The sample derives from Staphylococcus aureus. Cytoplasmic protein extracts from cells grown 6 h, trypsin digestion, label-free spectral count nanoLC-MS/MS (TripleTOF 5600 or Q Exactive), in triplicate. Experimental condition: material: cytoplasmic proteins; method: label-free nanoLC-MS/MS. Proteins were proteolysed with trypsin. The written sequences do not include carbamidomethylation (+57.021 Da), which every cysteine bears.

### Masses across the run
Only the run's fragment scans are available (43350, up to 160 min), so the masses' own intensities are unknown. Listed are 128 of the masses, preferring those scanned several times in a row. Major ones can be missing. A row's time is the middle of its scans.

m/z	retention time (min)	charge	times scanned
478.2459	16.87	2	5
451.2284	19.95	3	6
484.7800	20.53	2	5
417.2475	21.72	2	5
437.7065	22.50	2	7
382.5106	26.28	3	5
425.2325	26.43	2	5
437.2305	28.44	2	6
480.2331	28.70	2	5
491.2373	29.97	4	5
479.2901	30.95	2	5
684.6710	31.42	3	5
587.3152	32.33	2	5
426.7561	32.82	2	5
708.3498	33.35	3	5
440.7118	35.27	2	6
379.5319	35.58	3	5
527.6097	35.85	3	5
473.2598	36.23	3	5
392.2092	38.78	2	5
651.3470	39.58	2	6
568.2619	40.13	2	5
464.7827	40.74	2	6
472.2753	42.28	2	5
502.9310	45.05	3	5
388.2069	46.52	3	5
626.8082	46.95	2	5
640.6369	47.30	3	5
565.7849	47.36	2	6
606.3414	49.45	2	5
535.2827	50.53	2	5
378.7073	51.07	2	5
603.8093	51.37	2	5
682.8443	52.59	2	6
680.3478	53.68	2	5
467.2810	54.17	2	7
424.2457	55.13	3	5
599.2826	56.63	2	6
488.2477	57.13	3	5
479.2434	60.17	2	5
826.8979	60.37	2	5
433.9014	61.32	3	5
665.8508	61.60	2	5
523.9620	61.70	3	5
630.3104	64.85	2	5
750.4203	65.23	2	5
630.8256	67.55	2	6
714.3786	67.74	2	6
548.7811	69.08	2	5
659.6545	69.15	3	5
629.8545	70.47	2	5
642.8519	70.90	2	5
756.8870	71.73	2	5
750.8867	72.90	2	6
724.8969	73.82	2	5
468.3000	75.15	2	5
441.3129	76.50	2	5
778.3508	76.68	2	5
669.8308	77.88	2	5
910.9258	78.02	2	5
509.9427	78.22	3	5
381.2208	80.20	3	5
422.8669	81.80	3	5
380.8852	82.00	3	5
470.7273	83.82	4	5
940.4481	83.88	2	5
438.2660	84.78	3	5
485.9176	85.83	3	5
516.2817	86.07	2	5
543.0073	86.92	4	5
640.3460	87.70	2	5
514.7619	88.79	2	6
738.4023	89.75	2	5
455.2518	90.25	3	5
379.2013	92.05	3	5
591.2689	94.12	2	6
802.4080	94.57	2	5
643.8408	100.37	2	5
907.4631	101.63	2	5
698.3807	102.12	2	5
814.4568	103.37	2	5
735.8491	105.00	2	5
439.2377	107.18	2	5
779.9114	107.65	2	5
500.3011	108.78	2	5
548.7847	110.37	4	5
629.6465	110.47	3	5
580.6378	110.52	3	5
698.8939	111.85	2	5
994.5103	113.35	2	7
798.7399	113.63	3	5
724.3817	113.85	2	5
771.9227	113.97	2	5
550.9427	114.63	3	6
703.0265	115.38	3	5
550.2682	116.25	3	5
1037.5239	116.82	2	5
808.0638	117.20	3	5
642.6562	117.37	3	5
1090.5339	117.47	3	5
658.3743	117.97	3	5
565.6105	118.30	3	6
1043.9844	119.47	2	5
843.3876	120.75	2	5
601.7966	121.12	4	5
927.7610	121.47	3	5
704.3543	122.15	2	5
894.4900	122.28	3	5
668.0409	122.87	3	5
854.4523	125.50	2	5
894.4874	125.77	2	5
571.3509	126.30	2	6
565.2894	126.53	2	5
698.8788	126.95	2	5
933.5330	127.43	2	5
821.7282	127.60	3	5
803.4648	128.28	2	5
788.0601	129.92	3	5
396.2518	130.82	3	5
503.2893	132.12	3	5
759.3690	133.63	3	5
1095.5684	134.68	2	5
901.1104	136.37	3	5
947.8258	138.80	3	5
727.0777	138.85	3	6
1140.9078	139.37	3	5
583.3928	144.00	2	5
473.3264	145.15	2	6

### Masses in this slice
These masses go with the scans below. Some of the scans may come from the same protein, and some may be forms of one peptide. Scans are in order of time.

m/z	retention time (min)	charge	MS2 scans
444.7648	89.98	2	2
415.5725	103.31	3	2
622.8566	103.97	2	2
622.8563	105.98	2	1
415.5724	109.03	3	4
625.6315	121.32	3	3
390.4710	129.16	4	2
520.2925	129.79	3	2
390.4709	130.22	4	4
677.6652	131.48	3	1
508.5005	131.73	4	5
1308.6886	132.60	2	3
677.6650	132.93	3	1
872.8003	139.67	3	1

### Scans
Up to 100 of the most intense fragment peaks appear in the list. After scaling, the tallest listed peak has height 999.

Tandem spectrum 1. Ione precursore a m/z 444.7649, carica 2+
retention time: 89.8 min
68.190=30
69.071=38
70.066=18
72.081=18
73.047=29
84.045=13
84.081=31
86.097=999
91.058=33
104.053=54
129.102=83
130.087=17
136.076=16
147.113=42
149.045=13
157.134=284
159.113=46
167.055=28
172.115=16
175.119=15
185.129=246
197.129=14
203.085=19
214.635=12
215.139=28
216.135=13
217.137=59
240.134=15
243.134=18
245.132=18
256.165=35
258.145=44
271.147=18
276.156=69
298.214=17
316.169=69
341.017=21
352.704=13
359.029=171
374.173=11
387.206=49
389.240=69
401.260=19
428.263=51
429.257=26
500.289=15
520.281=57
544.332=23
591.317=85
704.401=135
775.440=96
Annotated peaks:
y1 147.113
y2 276.156
y3 389.240
y4 520.281
y5 591.317
y6 704.401
y6^2 352.704
y7 775.440
b2 185.129
b3 298.214
b5 500.289
y1-18 129.102
y1-17 130.087
y2-18 258.145
a2 157.134
AM internal 203.085
IE-28 internal 215.139
MI-28 internal 217.137
IE internal 243.134
MI internal 245.132
ALA internal 256.165
LAM internal 316.169
MIE internal 374.173
ALAM internal 387.206
LAMI internal 429.257
imm. E-18 84.045
imm. K-17 84.081
imm. L/I 86.097
imm. M 104.053
Best match: IALAMIEK
Estimated probability: 99%

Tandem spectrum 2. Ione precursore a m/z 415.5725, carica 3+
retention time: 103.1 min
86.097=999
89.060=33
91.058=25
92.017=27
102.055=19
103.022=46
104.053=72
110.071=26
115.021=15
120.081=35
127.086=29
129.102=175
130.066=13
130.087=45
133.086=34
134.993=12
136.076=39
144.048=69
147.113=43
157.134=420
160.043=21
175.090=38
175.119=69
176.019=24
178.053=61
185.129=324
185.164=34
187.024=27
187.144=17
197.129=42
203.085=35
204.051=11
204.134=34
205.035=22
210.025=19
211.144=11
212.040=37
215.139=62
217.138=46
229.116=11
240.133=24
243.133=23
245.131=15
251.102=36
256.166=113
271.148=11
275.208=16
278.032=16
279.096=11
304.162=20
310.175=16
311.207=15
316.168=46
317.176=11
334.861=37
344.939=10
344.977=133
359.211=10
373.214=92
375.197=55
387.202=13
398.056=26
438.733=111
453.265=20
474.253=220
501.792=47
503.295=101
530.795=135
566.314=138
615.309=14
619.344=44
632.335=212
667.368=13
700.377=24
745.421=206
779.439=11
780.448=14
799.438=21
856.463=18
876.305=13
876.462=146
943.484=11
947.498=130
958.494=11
Compared with scan 1, this peptide measures about 356.18 Da heavier. The peaks in common include that scan's b2. Moved by the same mass: that scan's y1 to 503.295 (y4 here), y2 to 632.335 (y5 here), y3 to 745.421 (y6 here), y4 to 876.462 (y7 here), y5 to 947.498 (y8 here).
Annotated peaks:
y1 175.119
y2 304.162
y3 375.197
y4 503.295
y5 632.335
y6 745.421
y6^2 373.214
y7 876.462
y7^2 438.733
y8 947.498
y8^2 474.253
y9^2 530.795
y10^2 566.314
b2 185.129
y5-17 615.309
a2 157.134
AM-28 internal 175.090
AM internal 203.085
IE-28 internal 215.139
MI-28 internal 217.138
IE internal 243.133
MI internal 245.131
ALA internal 256.166
LAM internal 316.168
imm. L/I 86.097
imm. E 102.055
imm. M 104.053
Best match: IALAMIEKAER
Estimated probability: 99%

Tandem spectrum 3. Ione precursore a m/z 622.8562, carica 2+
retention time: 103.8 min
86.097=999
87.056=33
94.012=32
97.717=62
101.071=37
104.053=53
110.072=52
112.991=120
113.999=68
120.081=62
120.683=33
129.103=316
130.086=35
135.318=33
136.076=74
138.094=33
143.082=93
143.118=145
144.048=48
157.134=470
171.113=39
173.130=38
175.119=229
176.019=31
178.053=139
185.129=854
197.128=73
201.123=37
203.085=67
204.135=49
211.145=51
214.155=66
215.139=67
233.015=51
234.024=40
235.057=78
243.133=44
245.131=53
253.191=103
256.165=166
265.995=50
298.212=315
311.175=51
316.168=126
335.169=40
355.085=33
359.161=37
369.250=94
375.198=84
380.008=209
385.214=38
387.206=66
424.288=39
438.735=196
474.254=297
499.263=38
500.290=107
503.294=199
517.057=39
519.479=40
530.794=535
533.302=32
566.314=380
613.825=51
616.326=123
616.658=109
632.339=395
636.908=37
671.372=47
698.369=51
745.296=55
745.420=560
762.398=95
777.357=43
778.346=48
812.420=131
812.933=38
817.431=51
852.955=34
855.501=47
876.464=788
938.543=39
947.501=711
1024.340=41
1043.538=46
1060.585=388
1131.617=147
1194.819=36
Same neutral mass as scan 2, at another charge. Recurring here: that scan's y5, y6, y7, y7^2, y8, y8^2, y9^2 and y10^2.
Annotated peaks:
y1 175.119
y3 375.198
y4 503.294
y5 632.339
y6 745.420
y7 876.464
y7^2 438.735
y8 947.501
y8^2 474.254
y9 1060.585
y9^2 530.794
y10 1131.617
y10^2 566.314
b2 185.129
b3 298.212
b4 369.250
b5 500.290
a2 157.134
AM internal 203.085
IE-28 internal 215.139
IE internal 243.133
MI internal 245.131
ALA internal 256.165
LAM internal 316.168
ALAM internal 387.206
imm. L/I 86.097
imm. M 104.053
Best match: IALAMIEKAER
Estimated probability: 99%

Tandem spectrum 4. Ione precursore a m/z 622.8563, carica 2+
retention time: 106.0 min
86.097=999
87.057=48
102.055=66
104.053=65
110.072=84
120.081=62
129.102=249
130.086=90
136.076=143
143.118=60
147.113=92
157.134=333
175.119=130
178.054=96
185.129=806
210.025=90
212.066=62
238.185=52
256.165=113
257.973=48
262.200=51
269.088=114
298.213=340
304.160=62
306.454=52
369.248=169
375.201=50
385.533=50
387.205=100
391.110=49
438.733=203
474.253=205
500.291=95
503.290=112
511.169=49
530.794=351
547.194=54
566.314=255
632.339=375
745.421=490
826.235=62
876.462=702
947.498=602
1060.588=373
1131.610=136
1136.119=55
Same precursor as scan 3, but 2 min later. The peaks in common include scan 3's y7, y7^2, y8, y8^2, y9, y9^2, y10 and y10^2.
Annotated peaks:
y1 175.119
y2 304.160
y3 375.201
y4 503.290
y5 632.339
y6 745.421
y7 876.462
y7^2 438.733
y8 947.498
y8^2 474.253
y9 1060.588
y9^2 530.794
y10 1131.610
y10^2 566.314
b2 185.129
b3 298.213
b4 369.248
b5 500.291
a2 157.134
ALA internal 256.165
ALAM internal 387.205
imm. L/I 86.097
imm. E 102.055
imm. M 104.053
Best match: IALAMIEKAER
Estimated probability: 99%

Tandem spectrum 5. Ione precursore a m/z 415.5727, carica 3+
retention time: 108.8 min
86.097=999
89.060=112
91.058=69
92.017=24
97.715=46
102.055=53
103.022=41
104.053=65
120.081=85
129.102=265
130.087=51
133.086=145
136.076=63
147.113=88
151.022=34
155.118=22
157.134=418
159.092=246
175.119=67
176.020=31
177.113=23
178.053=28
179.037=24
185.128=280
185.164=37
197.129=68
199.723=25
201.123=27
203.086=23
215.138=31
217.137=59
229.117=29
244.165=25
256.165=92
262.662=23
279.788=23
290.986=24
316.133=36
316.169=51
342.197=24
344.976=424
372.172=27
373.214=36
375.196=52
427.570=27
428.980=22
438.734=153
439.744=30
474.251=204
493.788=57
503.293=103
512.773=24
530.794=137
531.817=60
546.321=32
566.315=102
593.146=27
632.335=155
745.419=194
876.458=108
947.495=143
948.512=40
Same precursor as scan 2, but 6 min later. Shared peaks include scan 2's y6, y6^2, y7, y7^2, y8, y8^2, y9^2 and y10^2.
Annotated peaks:
y1 175.119
y3 375.196
y4 503.293
y5 632.335
y6 745.419
y6^2 373.214
y7 876.458
y7^2 438.734
y8 947.495
y8^2 474.251
y9^2 530.794
y10^2 566.315
b2 185.128
a2 157.134
AM internal 203.086
ALA internal 256.165
LAM internal 316.169
imm. L/I 86.097
imm. E 102.055
imm. M 104.053
Best match: IALAMIEKAER
Estimated probability: 99%

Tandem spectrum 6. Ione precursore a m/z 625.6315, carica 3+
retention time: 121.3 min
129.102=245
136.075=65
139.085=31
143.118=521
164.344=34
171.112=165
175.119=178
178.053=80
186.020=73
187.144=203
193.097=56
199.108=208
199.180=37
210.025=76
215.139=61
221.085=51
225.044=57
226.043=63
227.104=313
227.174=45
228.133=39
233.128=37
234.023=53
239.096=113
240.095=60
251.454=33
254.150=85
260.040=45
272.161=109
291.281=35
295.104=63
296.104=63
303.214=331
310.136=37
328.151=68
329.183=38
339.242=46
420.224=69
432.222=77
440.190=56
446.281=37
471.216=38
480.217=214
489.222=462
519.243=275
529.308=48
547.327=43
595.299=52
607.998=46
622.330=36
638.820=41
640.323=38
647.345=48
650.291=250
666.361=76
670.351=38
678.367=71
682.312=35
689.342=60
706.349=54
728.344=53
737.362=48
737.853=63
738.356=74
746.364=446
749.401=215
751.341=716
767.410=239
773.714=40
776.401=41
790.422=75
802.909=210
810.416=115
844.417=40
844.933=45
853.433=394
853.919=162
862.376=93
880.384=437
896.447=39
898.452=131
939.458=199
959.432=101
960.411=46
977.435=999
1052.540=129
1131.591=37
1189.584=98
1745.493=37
Annotated peaks:
y1 175.119
y3 432.222
y5 650.291
y6 751.341
y7 880.384
y8 977.435
y8^2 489.222
b4 420.224
b6 666.361
b7 767.410
b8 898.452
y7-18 862.376
y8-18 959.432
y8-17 960.411
y8-18^2 480.217
b7-18 749.401
a2 193.097
PE-28 internal 199.108
PE internal 227.104
PET internal 328.151
imm. Y 136.075
Best match: GYKAVFTMPETMSQER
Estimated probability: 99%
Looks chimeric with: GITINTSHIEYQTDKR/3 at m/z 625.99, with b2 171.112, b3 272.161, y2 303.214, y5 647.345, y6 810.416, y7 939.458, y8 1052.540

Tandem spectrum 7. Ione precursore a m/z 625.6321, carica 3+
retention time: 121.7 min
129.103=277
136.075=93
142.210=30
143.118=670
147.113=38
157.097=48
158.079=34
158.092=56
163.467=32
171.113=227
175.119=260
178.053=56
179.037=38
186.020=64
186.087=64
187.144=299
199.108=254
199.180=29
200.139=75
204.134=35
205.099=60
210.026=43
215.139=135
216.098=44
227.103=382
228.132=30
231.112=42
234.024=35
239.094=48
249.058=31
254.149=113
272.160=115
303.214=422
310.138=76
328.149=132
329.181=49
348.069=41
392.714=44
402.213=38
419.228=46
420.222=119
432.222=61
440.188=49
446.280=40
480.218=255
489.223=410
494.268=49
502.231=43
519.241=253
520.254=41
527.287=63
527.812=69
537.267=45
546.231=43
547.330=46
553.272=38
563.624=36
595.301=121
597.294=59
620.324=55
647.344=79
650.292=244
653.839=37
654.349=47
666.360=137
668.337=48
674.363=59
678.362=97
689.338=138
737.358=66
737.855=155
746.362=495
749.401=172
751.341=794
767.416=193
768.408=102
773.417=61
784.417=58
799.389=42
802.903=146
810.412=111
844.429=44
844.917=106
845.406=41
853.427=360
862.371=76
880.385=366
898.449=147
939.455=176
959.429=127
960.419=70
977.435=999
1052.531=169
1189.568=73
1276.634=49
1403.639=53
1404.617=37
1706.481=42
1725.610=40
Same precursor as scan 6 and at about the same time. The peaks in common include that scan's b8, y1, y3, y5, y6, y7, y8 and y8^2.
Annotated peaks:
y1 175.119
y3 432.222
y5 650.292
y6 751.341
y7 880.385
y8 977.435
y8^2 489.223
b4 420.222
b6 666.360
b7 767.416
b8 898.449
y1-17 158.092
y4-17 502.231
y7-18 862.371
y8-18 959.429
y8-17 960.419
y8-18^2 480.218
y9-17^2 546.231
b4-18 402.213
b7-18 749.401
PET-18 internal 310.138
PET internal 328.149
AVFT internal 419.228
KAVF internal 446.280
imm. Y 136.075
Best match: GYKAVFTMPETMSQER
Estimated probability: 99%
Looks chimeric with: GITINTSHIEYQTDKR/3 at m/z 625.99, with b2 171.113, b3 272.160, y2 303.214, y5 647.344, y6 810.412, y7 939.455, y8 1052.531, y10 1276.634

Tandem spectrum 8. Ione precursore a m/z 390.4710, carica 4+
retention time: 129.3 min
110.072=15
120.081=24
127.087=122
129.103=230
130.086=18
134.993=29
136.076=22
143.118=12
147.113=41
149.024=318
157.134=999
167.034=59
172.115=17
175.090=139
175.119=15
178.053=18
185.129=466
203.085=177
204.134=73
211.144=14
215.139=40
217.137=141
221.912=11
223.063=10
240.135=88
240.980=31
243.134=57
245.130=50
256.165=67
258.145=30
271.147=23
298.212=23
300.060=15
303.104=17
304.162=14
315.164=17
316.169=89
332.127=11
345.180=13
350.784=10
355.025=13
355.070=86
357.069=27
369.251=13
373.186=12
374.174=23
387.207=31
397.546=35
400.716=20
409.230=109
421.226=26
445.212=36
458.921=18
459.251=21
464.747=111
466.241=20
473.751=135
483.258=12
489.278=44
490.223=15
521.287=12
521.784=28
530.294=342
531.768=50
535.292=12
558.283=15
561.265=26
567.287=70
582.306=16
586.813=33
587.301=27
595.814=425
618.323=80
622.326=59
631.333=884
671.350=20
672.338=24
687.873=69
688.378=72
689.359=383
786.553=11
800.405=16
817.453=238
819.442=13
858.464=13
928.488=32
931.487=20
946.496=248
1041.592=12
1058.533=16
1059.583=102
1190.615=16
Relative to scan 4, the neutral mass is about 314.16 Da heavier. Recurring here: scan 4's b2, b3 and b4. Moved by the same mass: scan 4's y1 to 489.278 (y4 here), y2 to 618.323 (y5 here), y3 to 689.359 (y6 here), y4 to 817.453 (y7 here), y5 to 946.496 (y8 here).
Annotated peaks:
y1 147.113
y2 204.134
y4 489.278
y5 618.323
y6 689.359
y6^2 345.180
y7 817.453
y7^2 409.230
y8 946.496
y8^2 473.751
y8^3 316.169
y9 1059.583
y9^2 530.294
y10 1190.615
y10^2 595.814
y10^3 397.546
y11^2 631.333
y11^3 421.226
y12^2 687.873
y12^3 458.921
b2 185.129
b3 298.212
b4 369.251
y1-18 129.103
y1-17 130.086
y3-18 315.164
y6-18 671.350
y6-17 672.338
y7-17^2 400.716
y8-18 928.488
y8-18^2 464.747
y9-18^2 521.287
y9-17^2 521.784
y10-18^2 586.813
y10-17^2 587.301
y11-18^2 622.326
a2 157.134
AM-28 internal 175.090
AM internal 203.085
IE-28 internal 215.139
MI-28 internal 217.137
EK-18 internal 240.135
IE internal 243.134
MI internal 245.130
ALA internal 256.165
EK internal 258.145
MIE internal 374.174
ALAM internal 387.207
AMIE internal 445.212
y12^2 iso1 688.378
Best match: IALAMIEKAEREGK
Estimated probability: 99%

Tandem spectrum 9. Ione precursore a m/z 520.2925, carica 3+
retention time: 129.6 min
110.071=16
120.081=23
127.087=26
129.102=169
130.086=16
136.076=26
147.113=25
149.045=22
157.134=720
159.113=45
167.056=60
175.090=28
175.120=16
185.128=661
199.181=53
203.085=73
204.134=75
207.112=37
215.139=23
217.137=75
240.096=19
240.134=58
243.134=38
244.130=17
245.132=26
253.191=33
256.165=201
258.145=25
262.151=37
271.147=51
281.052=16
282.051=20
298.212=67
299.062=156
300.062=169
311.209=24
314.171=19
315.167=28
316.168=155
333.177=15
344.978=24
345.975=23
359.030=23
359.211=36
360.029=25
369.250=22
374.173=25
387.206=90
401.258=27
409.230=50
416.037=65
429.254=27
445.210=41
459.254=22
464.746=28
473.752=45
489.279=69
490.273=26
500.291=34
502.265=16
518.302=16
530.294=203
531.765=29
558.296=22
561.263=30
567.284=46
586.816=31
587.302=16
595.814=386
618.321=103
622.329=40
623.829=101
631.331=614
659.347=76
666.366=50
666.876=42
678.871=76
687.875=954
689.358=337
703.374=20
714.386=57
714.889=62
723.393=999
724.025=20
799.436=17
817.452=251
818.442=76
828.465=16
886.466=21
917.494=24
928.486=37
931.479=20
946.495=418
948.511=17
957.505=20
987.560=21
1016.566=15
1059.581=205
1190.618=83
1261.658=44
Same neutral mass as scan 8, in a different charge state and at about the same time. The peaks in common include scan 8's y8, y8^2, y9, y9^2, y10, y10^2, y11^2 and y12^2.
Annotated peaks:
y1 147.113
y2 204.134
y3 333.177
y4 489.279
y5 618.321
y6 689.358
y7 817.452
y7^2 409.230
y8 946.495
y8^2 473.752
y9 1059.581
y9^2 530.294
y10 1190.618
y10^2 595.814
y11 1261.658
y11^2 631.331
y12^2 687.875
y13^2 723.393
b2 185.128
b3 298.212
b4 369.250
b5 500.291
y1-18 129.102
y1-17 130.086
y3-18 315.167
y7-18 799.436
y8-18 928.486
y8-18^2 464.746
y10-17^2 587.302
y11-18^2 622.329
y12-18^2 678.871
y13-18^2 714.386
a2 157.134
AM-28 internal 175.090
AM internal 203.085
IE-28 internal 215.139
MI-28 internal 217.137
EK-18 internal 240.134
IE internal 243.134
MI internal 245.132
ALA internal 256.165
EK internal 258.145
LAM internal 316.168
MIE internal 374.173
ALAM internal 387.206
LAMI internal 429.254
AMIE internal 445.210
y13-18^2 iso1 714.889
Best match: IALAMIEKAEREGK
Estimated probability: 99%

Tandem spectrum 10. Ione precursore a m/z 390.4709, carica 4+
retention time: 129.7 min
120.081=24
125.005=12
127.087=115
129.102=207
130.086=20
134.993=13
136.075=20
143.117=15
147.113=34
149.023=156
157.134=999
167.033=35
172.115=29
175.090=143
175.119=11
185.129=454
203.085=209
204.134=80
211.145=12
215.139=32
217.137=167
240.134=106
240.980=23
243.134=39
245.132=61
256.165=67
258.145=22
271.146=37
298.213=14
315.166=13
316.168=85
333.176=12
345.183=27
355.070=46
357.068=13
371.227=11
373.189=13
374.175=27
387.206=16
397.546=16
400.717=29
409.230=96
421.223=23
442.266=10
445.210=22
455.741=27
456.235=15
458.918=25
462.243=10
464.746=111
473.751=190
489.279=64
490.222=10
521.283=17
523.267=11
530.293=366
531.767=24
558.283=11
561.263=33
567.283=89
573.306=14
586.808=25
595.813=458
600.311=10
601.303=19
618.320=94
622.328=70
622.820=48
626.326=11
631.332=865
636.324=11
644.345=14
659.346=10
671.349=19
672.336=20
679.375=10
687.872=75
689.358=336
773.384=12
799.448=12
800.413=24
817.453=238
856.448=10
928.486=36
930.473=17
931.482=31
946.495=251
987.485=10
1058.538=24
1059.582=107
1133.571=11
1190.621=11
The same precursor as scan 8 and at about the same time. Recurring here: scan 8's y9^2, y10, y10^2, y10^3, y11^2, y11^3, y12^2 and y12^3.
Annotated peaks:
y1 147.113
y2 204.134
y3 333.176
y4 489.279
y5 618.320
y6 689.358
y6^2 345.183
y7 817.453
y7^2 409.230
y8 946.495
y8^2 473.751
y8^3 316.168
y9 1059.582
y9^2 530.293
y10 1190.621
y10^2 595.813
y10^3 397.546
y11^2 631.332
y11^3 421.223
y12^2 687.872
y12^3 458.918
b2 185.129
b3 298.213
y1-18 129.102
y1-17 130.086
y3-18 315.166
y5-18 600.311
y6-18 671.349
y6-17 672.336
y7-18 799.448
y7-17^2 400.717
y8-18 928.486
y8-18^2 464.746
y9-18^2 521.283
y10-18^2 586.808
y11-18^2 622.328
y11-17^2 622.820
a2 157.134
AM-28 internal 175.090
AM internal 203.085
IE-28 internal 215.139
MI-28 internal 217.137
EK-18 internal 240.134
IE internal 243.134
MI internal 245.132
ALA internal 256.165
EK internal 258.145
IEK internal 371.227
MIE internal 374.175
ALAM internal 387.206
IEKA internal 442.266
AMIE internal 445.210
Best match: IALAMIEKAEREGK
Estimated probability: 99%

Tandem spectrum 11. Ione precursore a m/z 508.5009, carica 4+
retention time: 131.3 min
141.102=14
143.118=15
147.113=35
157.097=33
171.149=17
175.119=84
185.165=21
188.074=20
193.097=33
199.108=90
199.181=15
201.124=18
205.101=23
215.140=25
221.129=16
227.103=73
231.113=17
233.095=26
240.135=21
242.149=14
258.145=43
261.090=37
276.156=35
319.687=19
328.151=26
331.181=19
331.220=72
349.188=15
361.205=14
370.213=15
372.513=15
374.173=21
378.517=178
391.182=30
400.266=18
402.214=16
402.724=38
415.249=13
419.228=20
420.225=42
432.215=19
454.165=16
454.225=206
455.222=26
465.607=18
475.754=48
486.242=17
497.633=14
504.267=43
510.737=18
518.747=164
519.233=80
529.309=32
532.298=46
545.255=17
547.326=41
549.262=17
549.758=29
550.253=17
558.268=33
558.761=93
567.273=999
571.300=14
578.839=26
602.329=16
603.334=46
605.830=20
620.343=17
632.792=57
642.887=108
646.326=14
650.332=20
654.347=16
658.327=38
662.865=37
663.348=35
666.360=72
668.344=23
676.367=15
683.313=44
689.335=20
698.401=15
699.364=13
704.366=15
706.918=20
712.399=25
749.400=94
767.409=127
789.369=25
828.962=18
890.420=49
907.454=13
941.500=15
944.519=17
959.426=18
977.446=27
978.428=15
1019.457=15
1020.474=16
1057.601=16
Compared with scan 7, this peptide measures about 156.10 Da heavier. Shared peaks include that scan's b4, b6, b7 and y1. Moved by the same mass, divided by the ion's charge: that scan's y8^2 to 567.273 (y9^2 here).
Annotated peaks:
y1 175.119
y2 331.220
y7^2 454.225
y8^2 518.747
y9^2 567.273
y9^3 378.517
y10^2 632.792
y11^2 683.313
b3 349.188
b4 420.225
b6 666.360
b7 767.409
y4-17 571.300
y5-17 658.327
y6-17 789.369
y7-17 890.420
y8-17 1019.457
y9-18^2 558.268
y9-17^2 558.761
b3-18 331.181
b4-18 402.214
b7-18 749.400
a2 193.097
PE-28 internal 199.108
TM-28 internal 205.101
PE internal 227.103
TM internal 233.095
PET internal 328.151
AVFT internal 419.228
Best match: GYKAVFTMPETMSQERR
Estimated probability: 99%

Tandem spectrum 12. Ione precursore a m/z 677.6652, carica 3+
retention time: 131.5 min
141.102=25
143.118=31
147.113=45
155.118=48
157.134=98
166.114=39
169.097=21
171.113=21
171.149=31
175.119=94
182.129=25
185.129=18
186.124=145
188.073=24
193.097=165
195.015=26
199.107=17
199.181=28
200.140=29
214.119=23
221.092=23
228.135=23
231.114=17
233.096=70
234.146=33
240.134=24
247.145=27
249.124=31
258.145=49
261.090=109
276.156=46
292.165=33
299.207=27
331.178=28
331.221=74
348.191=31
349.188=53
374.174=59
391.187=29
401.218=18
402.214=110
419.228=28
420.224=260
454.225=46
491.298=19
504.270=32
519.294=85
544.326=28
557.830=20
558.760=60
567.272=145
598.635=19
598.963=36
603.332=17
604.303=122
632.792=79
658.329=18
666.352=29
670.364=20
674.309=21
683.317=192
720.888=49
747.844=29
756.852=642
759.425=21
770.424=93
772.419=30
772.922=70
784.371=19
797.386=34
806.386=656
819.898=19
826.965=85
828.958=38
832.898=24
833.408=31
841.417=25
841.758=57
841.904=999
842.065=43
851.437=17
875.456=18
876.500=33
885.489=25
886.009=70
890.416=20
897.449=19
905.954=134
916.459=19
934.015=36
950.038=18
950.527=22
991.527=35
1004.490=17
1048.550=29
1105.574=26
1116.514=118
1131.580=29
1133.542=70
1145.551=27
Same neutral mass as scan 11, in a different charge state and at about the same time. The peaks in common include that scan's b3, b4, y1, y2, y7^2, y9^2, y10^2 and y11^2.
Annotated peaks:
y1 175.119
y2 331.221
y2^2 166.114
y7^2 454.225
y9 1133.542
y9^2 567.272
y10^2 632.792
y11^2 683.317
y12^2 756.852
y14^2 841.904
y15^2 905.954
y15^3 604.303
b2 221.092
b3 349.188
b4 420.224
b5 519.294
y5-17 658.329
y7-17 890.416
y9-17 1116.514
y9-17^2 558.760
y11-18^2 674.309
y12-18^2 747.844
y13-18^2 797.386
y14-18^2 832.898
b3-18 331.178
b4-18 402.214
a2 193.097
a5 491.298
AV-28 internal 143.118
AV internal 171.113
KA internal 200.140
FT-18 internal 231.114
TM internal 233.096
VF internal 247.145
FT internal 249.124
YK internal 292.165
KAV internal 299.207
VFT internal 348.191
AVFT internal 419.228
Best match: GYKAVFTMPETMSQERR
Estimated probability: 95%

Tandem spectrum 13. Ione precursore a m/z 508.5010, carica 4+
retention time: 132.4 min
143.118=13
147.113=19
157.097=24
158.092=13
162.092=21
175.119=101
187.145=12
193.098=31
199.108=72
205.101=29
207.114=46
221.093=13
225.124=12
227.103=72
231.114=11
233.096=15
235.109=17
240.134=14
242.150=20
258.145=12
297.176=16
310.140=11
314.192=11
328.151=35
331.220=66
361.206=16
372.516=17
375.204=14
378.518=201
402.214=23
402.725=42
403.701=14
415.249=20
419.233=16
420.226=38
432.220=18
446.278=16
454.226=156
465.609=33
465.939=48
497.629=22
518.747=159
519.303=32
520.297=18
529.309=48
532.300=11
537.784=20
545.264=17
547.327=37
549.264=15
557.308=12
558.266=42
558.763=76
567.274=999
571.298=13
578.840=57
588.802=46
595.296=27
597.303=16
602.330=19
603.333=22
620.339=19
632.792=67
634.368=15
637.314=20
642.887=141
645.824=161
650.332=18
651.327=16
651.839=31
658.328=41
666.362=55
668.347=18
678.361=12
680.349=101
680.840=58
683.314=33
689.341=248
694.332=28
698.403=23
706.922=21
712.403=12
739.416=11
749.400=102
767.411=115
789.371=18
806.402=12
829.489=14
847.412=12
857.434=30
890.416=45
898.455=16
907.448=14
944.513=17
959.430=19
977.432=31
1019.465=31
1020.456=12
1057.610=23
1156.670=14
Same precursor as scan 11. Recurring here: that scan's y1, y2, y7^2, y8^2, y9^2, y9^3, y10^2 and y11^2.
Annotated peaks:
y1 175.119
y2 331.220
y6 806.402
y6^2 403.701
y7 907.448
y7^2 454.226
y8^2 518.747
y9^2 567.274
y9^3 378.518
y10^2 632.792
y11^2 683.314
b2 221.093
b4 420.226
b6 666.362
b7 767.411
b8 898.455
y1-17 158.092
y2-17 314.192
y4-17 571.298
y5-17 658.328
y6-17 789.371
y7-17 890.416
y8-17 1019.465
y9-18^2 558.266
y9-17^2 558.763
b4-18 402.214
b7-18 749.400
b7-18^2 375.204
a2 193.098
a7 739.416
PE-28 internal 199.108
TM-28 internal 205.101
PE internal 227.103
TM internal 233.096
PET-18 internal 310.140
PET internal 328.151
AVFT internal 419.233
KAVF internal 446.278
Best match: GYKAVFTMPETMSQERR
Estimated probability: 99%

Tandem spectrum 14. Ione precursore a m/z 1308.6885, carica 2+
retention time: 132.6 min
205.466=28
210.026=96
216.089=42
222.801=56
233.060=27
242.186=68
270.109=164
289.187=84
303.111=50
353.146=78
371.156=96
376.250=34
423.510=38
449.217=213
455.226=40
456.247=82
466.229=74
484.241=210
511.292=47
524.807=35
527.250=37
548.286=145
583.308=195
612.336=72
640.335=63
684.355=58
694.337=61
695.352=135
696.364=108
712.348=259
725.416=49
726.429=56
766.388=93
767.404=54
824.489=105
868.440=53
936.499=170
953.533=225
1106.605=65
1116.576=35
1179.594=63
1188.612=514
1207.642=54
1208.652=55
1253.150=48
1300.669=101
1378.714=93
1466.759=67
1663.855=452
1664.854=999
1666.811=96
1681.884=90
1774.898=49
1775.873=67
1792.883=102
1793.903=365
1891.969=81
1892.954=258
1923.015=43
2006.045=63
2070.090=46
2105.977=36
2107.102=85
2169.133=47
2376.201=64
Annotated peaks:
y3 289.187
y4 449.217
y5 548.286
y6 695.352
y7 766.388
y9 936.499
y11 1106.605
y12 1207.642
y14 1378.714
y17 1663.855
y18 1792.883
y19 1891.969
b2 242.186
b5 511.292
b6 612.336
b7 725.416
b8 824.489
b9 953.533
y18-18 1774.898
y18-17 1775.873
y24-17^2 1179.594
b14-18^2 696.364
PGD internal 270.109
CAA internal 303.111
PGDT internal 371.156
PGDTI internal 484.241
PGDTIV internal 583.308
y12 iso1 1208.652
Best match: IKPGDTIVEPTSGNTGIGLAFVCAAK
Estimated probability: 99%

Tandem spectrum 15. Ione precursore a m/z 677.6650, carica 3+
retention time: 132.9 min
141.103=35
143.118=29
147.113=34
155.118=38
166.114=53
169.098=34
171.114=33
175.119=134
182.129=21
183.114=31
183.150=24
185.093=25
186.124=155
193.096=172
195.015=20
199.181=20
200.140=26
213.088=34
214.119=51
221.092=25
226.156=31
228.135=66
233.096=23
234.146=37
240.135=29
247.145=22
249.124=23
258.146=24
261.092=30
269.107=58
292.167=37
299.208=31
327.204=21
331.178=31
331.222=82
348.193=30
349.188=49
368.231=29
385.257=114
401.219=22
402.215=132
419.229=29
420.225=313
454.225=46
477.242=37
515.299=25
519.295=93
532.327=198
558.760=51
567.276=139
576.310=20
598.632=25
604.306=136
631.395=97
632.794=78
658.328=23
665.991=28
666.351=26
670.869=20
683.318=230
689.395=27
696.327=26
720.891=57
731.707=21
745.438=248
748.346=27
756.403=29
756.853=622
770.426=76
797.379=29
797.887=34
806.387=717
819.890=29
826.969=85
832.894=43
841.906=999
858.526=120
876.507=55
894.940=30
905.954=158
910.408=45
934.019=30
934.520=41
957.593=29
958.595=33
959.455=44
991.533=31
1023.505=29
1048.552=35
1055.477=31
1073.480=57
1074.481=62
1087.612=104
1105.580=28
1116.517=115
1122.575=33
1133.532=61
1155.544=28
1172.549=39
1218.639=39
Same precursor as scan 12. The peaks in common include that scan's y9, y9^2, y10^2, y11^2, y12^2, y14^2, y15^2 and y15^3.
Annotated peaks:
y1 175.119
y2 331.222
y2^2 166.114
y7^2 454.225
y9 1133.532
y9^2 567.276
y10^2 632.794
y11^2 683.318
y12^2 756.853
y14^2 841.906
y15^2 905.954
y15^3 604.306
b2 221.092
b3 349.188
b4 420.225
b5 519.295
y5-17 658.328
y9-17 1116.517
y9-17^2 558.760
y12-17^2 748.346
y13-18^2 797.379
y14-18^2 832.894
b3-18 331.178
b4-18 402.215
a2 193.096
AV-28 internal 143.118
AV internal 171.114
KA internal 200.140
TM internal 233.096
VF internal 247.145
FT internal 249.124
YK internal 292.167
KAV internal 299.208
VFT internal 348.193
AVFT internal 419.229
y13-18^2 iso1 797.887
Best match: GYKAVFTMPETMSQERR
Estimated probability: 95%

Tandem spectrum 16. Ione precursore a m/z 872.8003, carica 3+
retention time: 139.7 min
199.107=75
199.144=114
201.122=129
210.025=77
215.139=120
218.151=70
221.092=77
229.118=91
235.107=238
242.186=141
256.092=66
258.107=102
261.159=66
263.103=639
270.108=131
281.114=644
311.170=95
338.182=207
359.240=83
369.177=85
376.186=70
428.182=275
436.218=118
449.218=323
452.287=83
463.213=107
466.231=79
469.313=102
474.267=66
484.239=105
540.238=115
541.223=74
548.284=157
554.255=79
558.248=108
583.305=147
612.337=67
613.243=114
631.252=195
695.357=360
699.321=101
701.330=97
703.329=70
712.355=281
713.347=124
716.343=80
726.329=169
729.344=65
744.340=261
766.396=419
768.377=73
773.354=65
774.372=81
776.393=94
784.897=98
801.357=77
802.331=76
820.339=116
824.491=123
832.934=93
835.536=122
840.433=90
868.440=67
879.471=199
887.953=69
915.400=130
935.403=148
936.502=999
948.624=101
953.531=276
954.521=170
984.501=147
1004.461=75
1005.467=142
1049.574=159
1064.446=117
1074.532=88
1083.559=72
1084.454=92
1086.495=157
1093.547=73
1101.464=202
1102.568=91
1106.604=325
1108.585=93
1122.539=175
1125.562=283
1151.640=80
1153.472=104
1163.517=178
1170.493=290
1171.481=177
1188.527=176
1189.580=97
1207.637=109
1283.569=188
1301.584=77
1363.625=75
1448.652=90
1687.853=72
Same neutral mass as scan 14, at another charge, but 7 min later. Shared peaks include scan 14's b9, y4, y5, y6, y7, y9, y11 and y12.
Annotated peaks:
y2 218.151
y4 449.218
y5 548.284
y6 695.357
y7 766.396
y8 879.471
y9 936.502
y10 1049.574
y11 1106.604
y12 1207.637
b2 242.186
b6 612.337
b8 824.491
b9 953.531
b11 1151.640
y2-17 201.122
y18-18^2 887.953
y22-17^2 1102.568
PGD internal 270.108
PGDTI internal 484.239
PTSGNT internal 558.248
PGDTIV internal 583.305
Best match: IKPGDTIVEPTSGNTGIGLAFVCAAK
Estimated probability: 90%

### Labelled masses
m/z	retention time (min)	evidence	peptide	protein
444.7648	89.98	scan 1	IALAMIEK	cysK
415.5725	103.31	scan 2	IALAMIEKAER	cysK
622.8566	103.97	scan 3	IALAMIEKAER	cysK
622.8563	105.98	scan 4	IALAMIEKAER	cysK
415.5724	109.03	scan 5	IALAMIEKAER	cysK
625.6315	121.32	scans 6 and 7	GYKAVFTMPETMSQER	cysK
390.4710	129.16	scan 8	IALAMIEKAEREGK	cysK
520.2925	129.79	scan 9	IALAMIEKAEREGK	cysK
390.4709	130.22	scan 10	IALAMIEKAEREGK	cysK
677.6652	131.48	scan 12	GYKAVFTMPETMSQERR	cysK
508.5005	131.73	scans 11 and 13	GYKAVFTMPETMSQERR	cysK
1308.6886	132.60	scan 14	IKPGDTIVEPTSGNTGIGLAFVCAAK	cysK
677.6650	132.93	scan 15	GYKAVFTMPETMSQERR	cysK
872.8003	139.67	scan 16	IKPGDTIVEPTSGNTGIGLAFVCAAK	cysK

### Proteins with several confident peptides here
- Scans 1, 2, 3, 4, 5, 6, 7, 8, 9, 10, 11, 12, 13, 14, 15 and 16: 6 peptides of Cysteine synthase (cysK, P63870). These scans cover residues 49-105 of its 310 residues.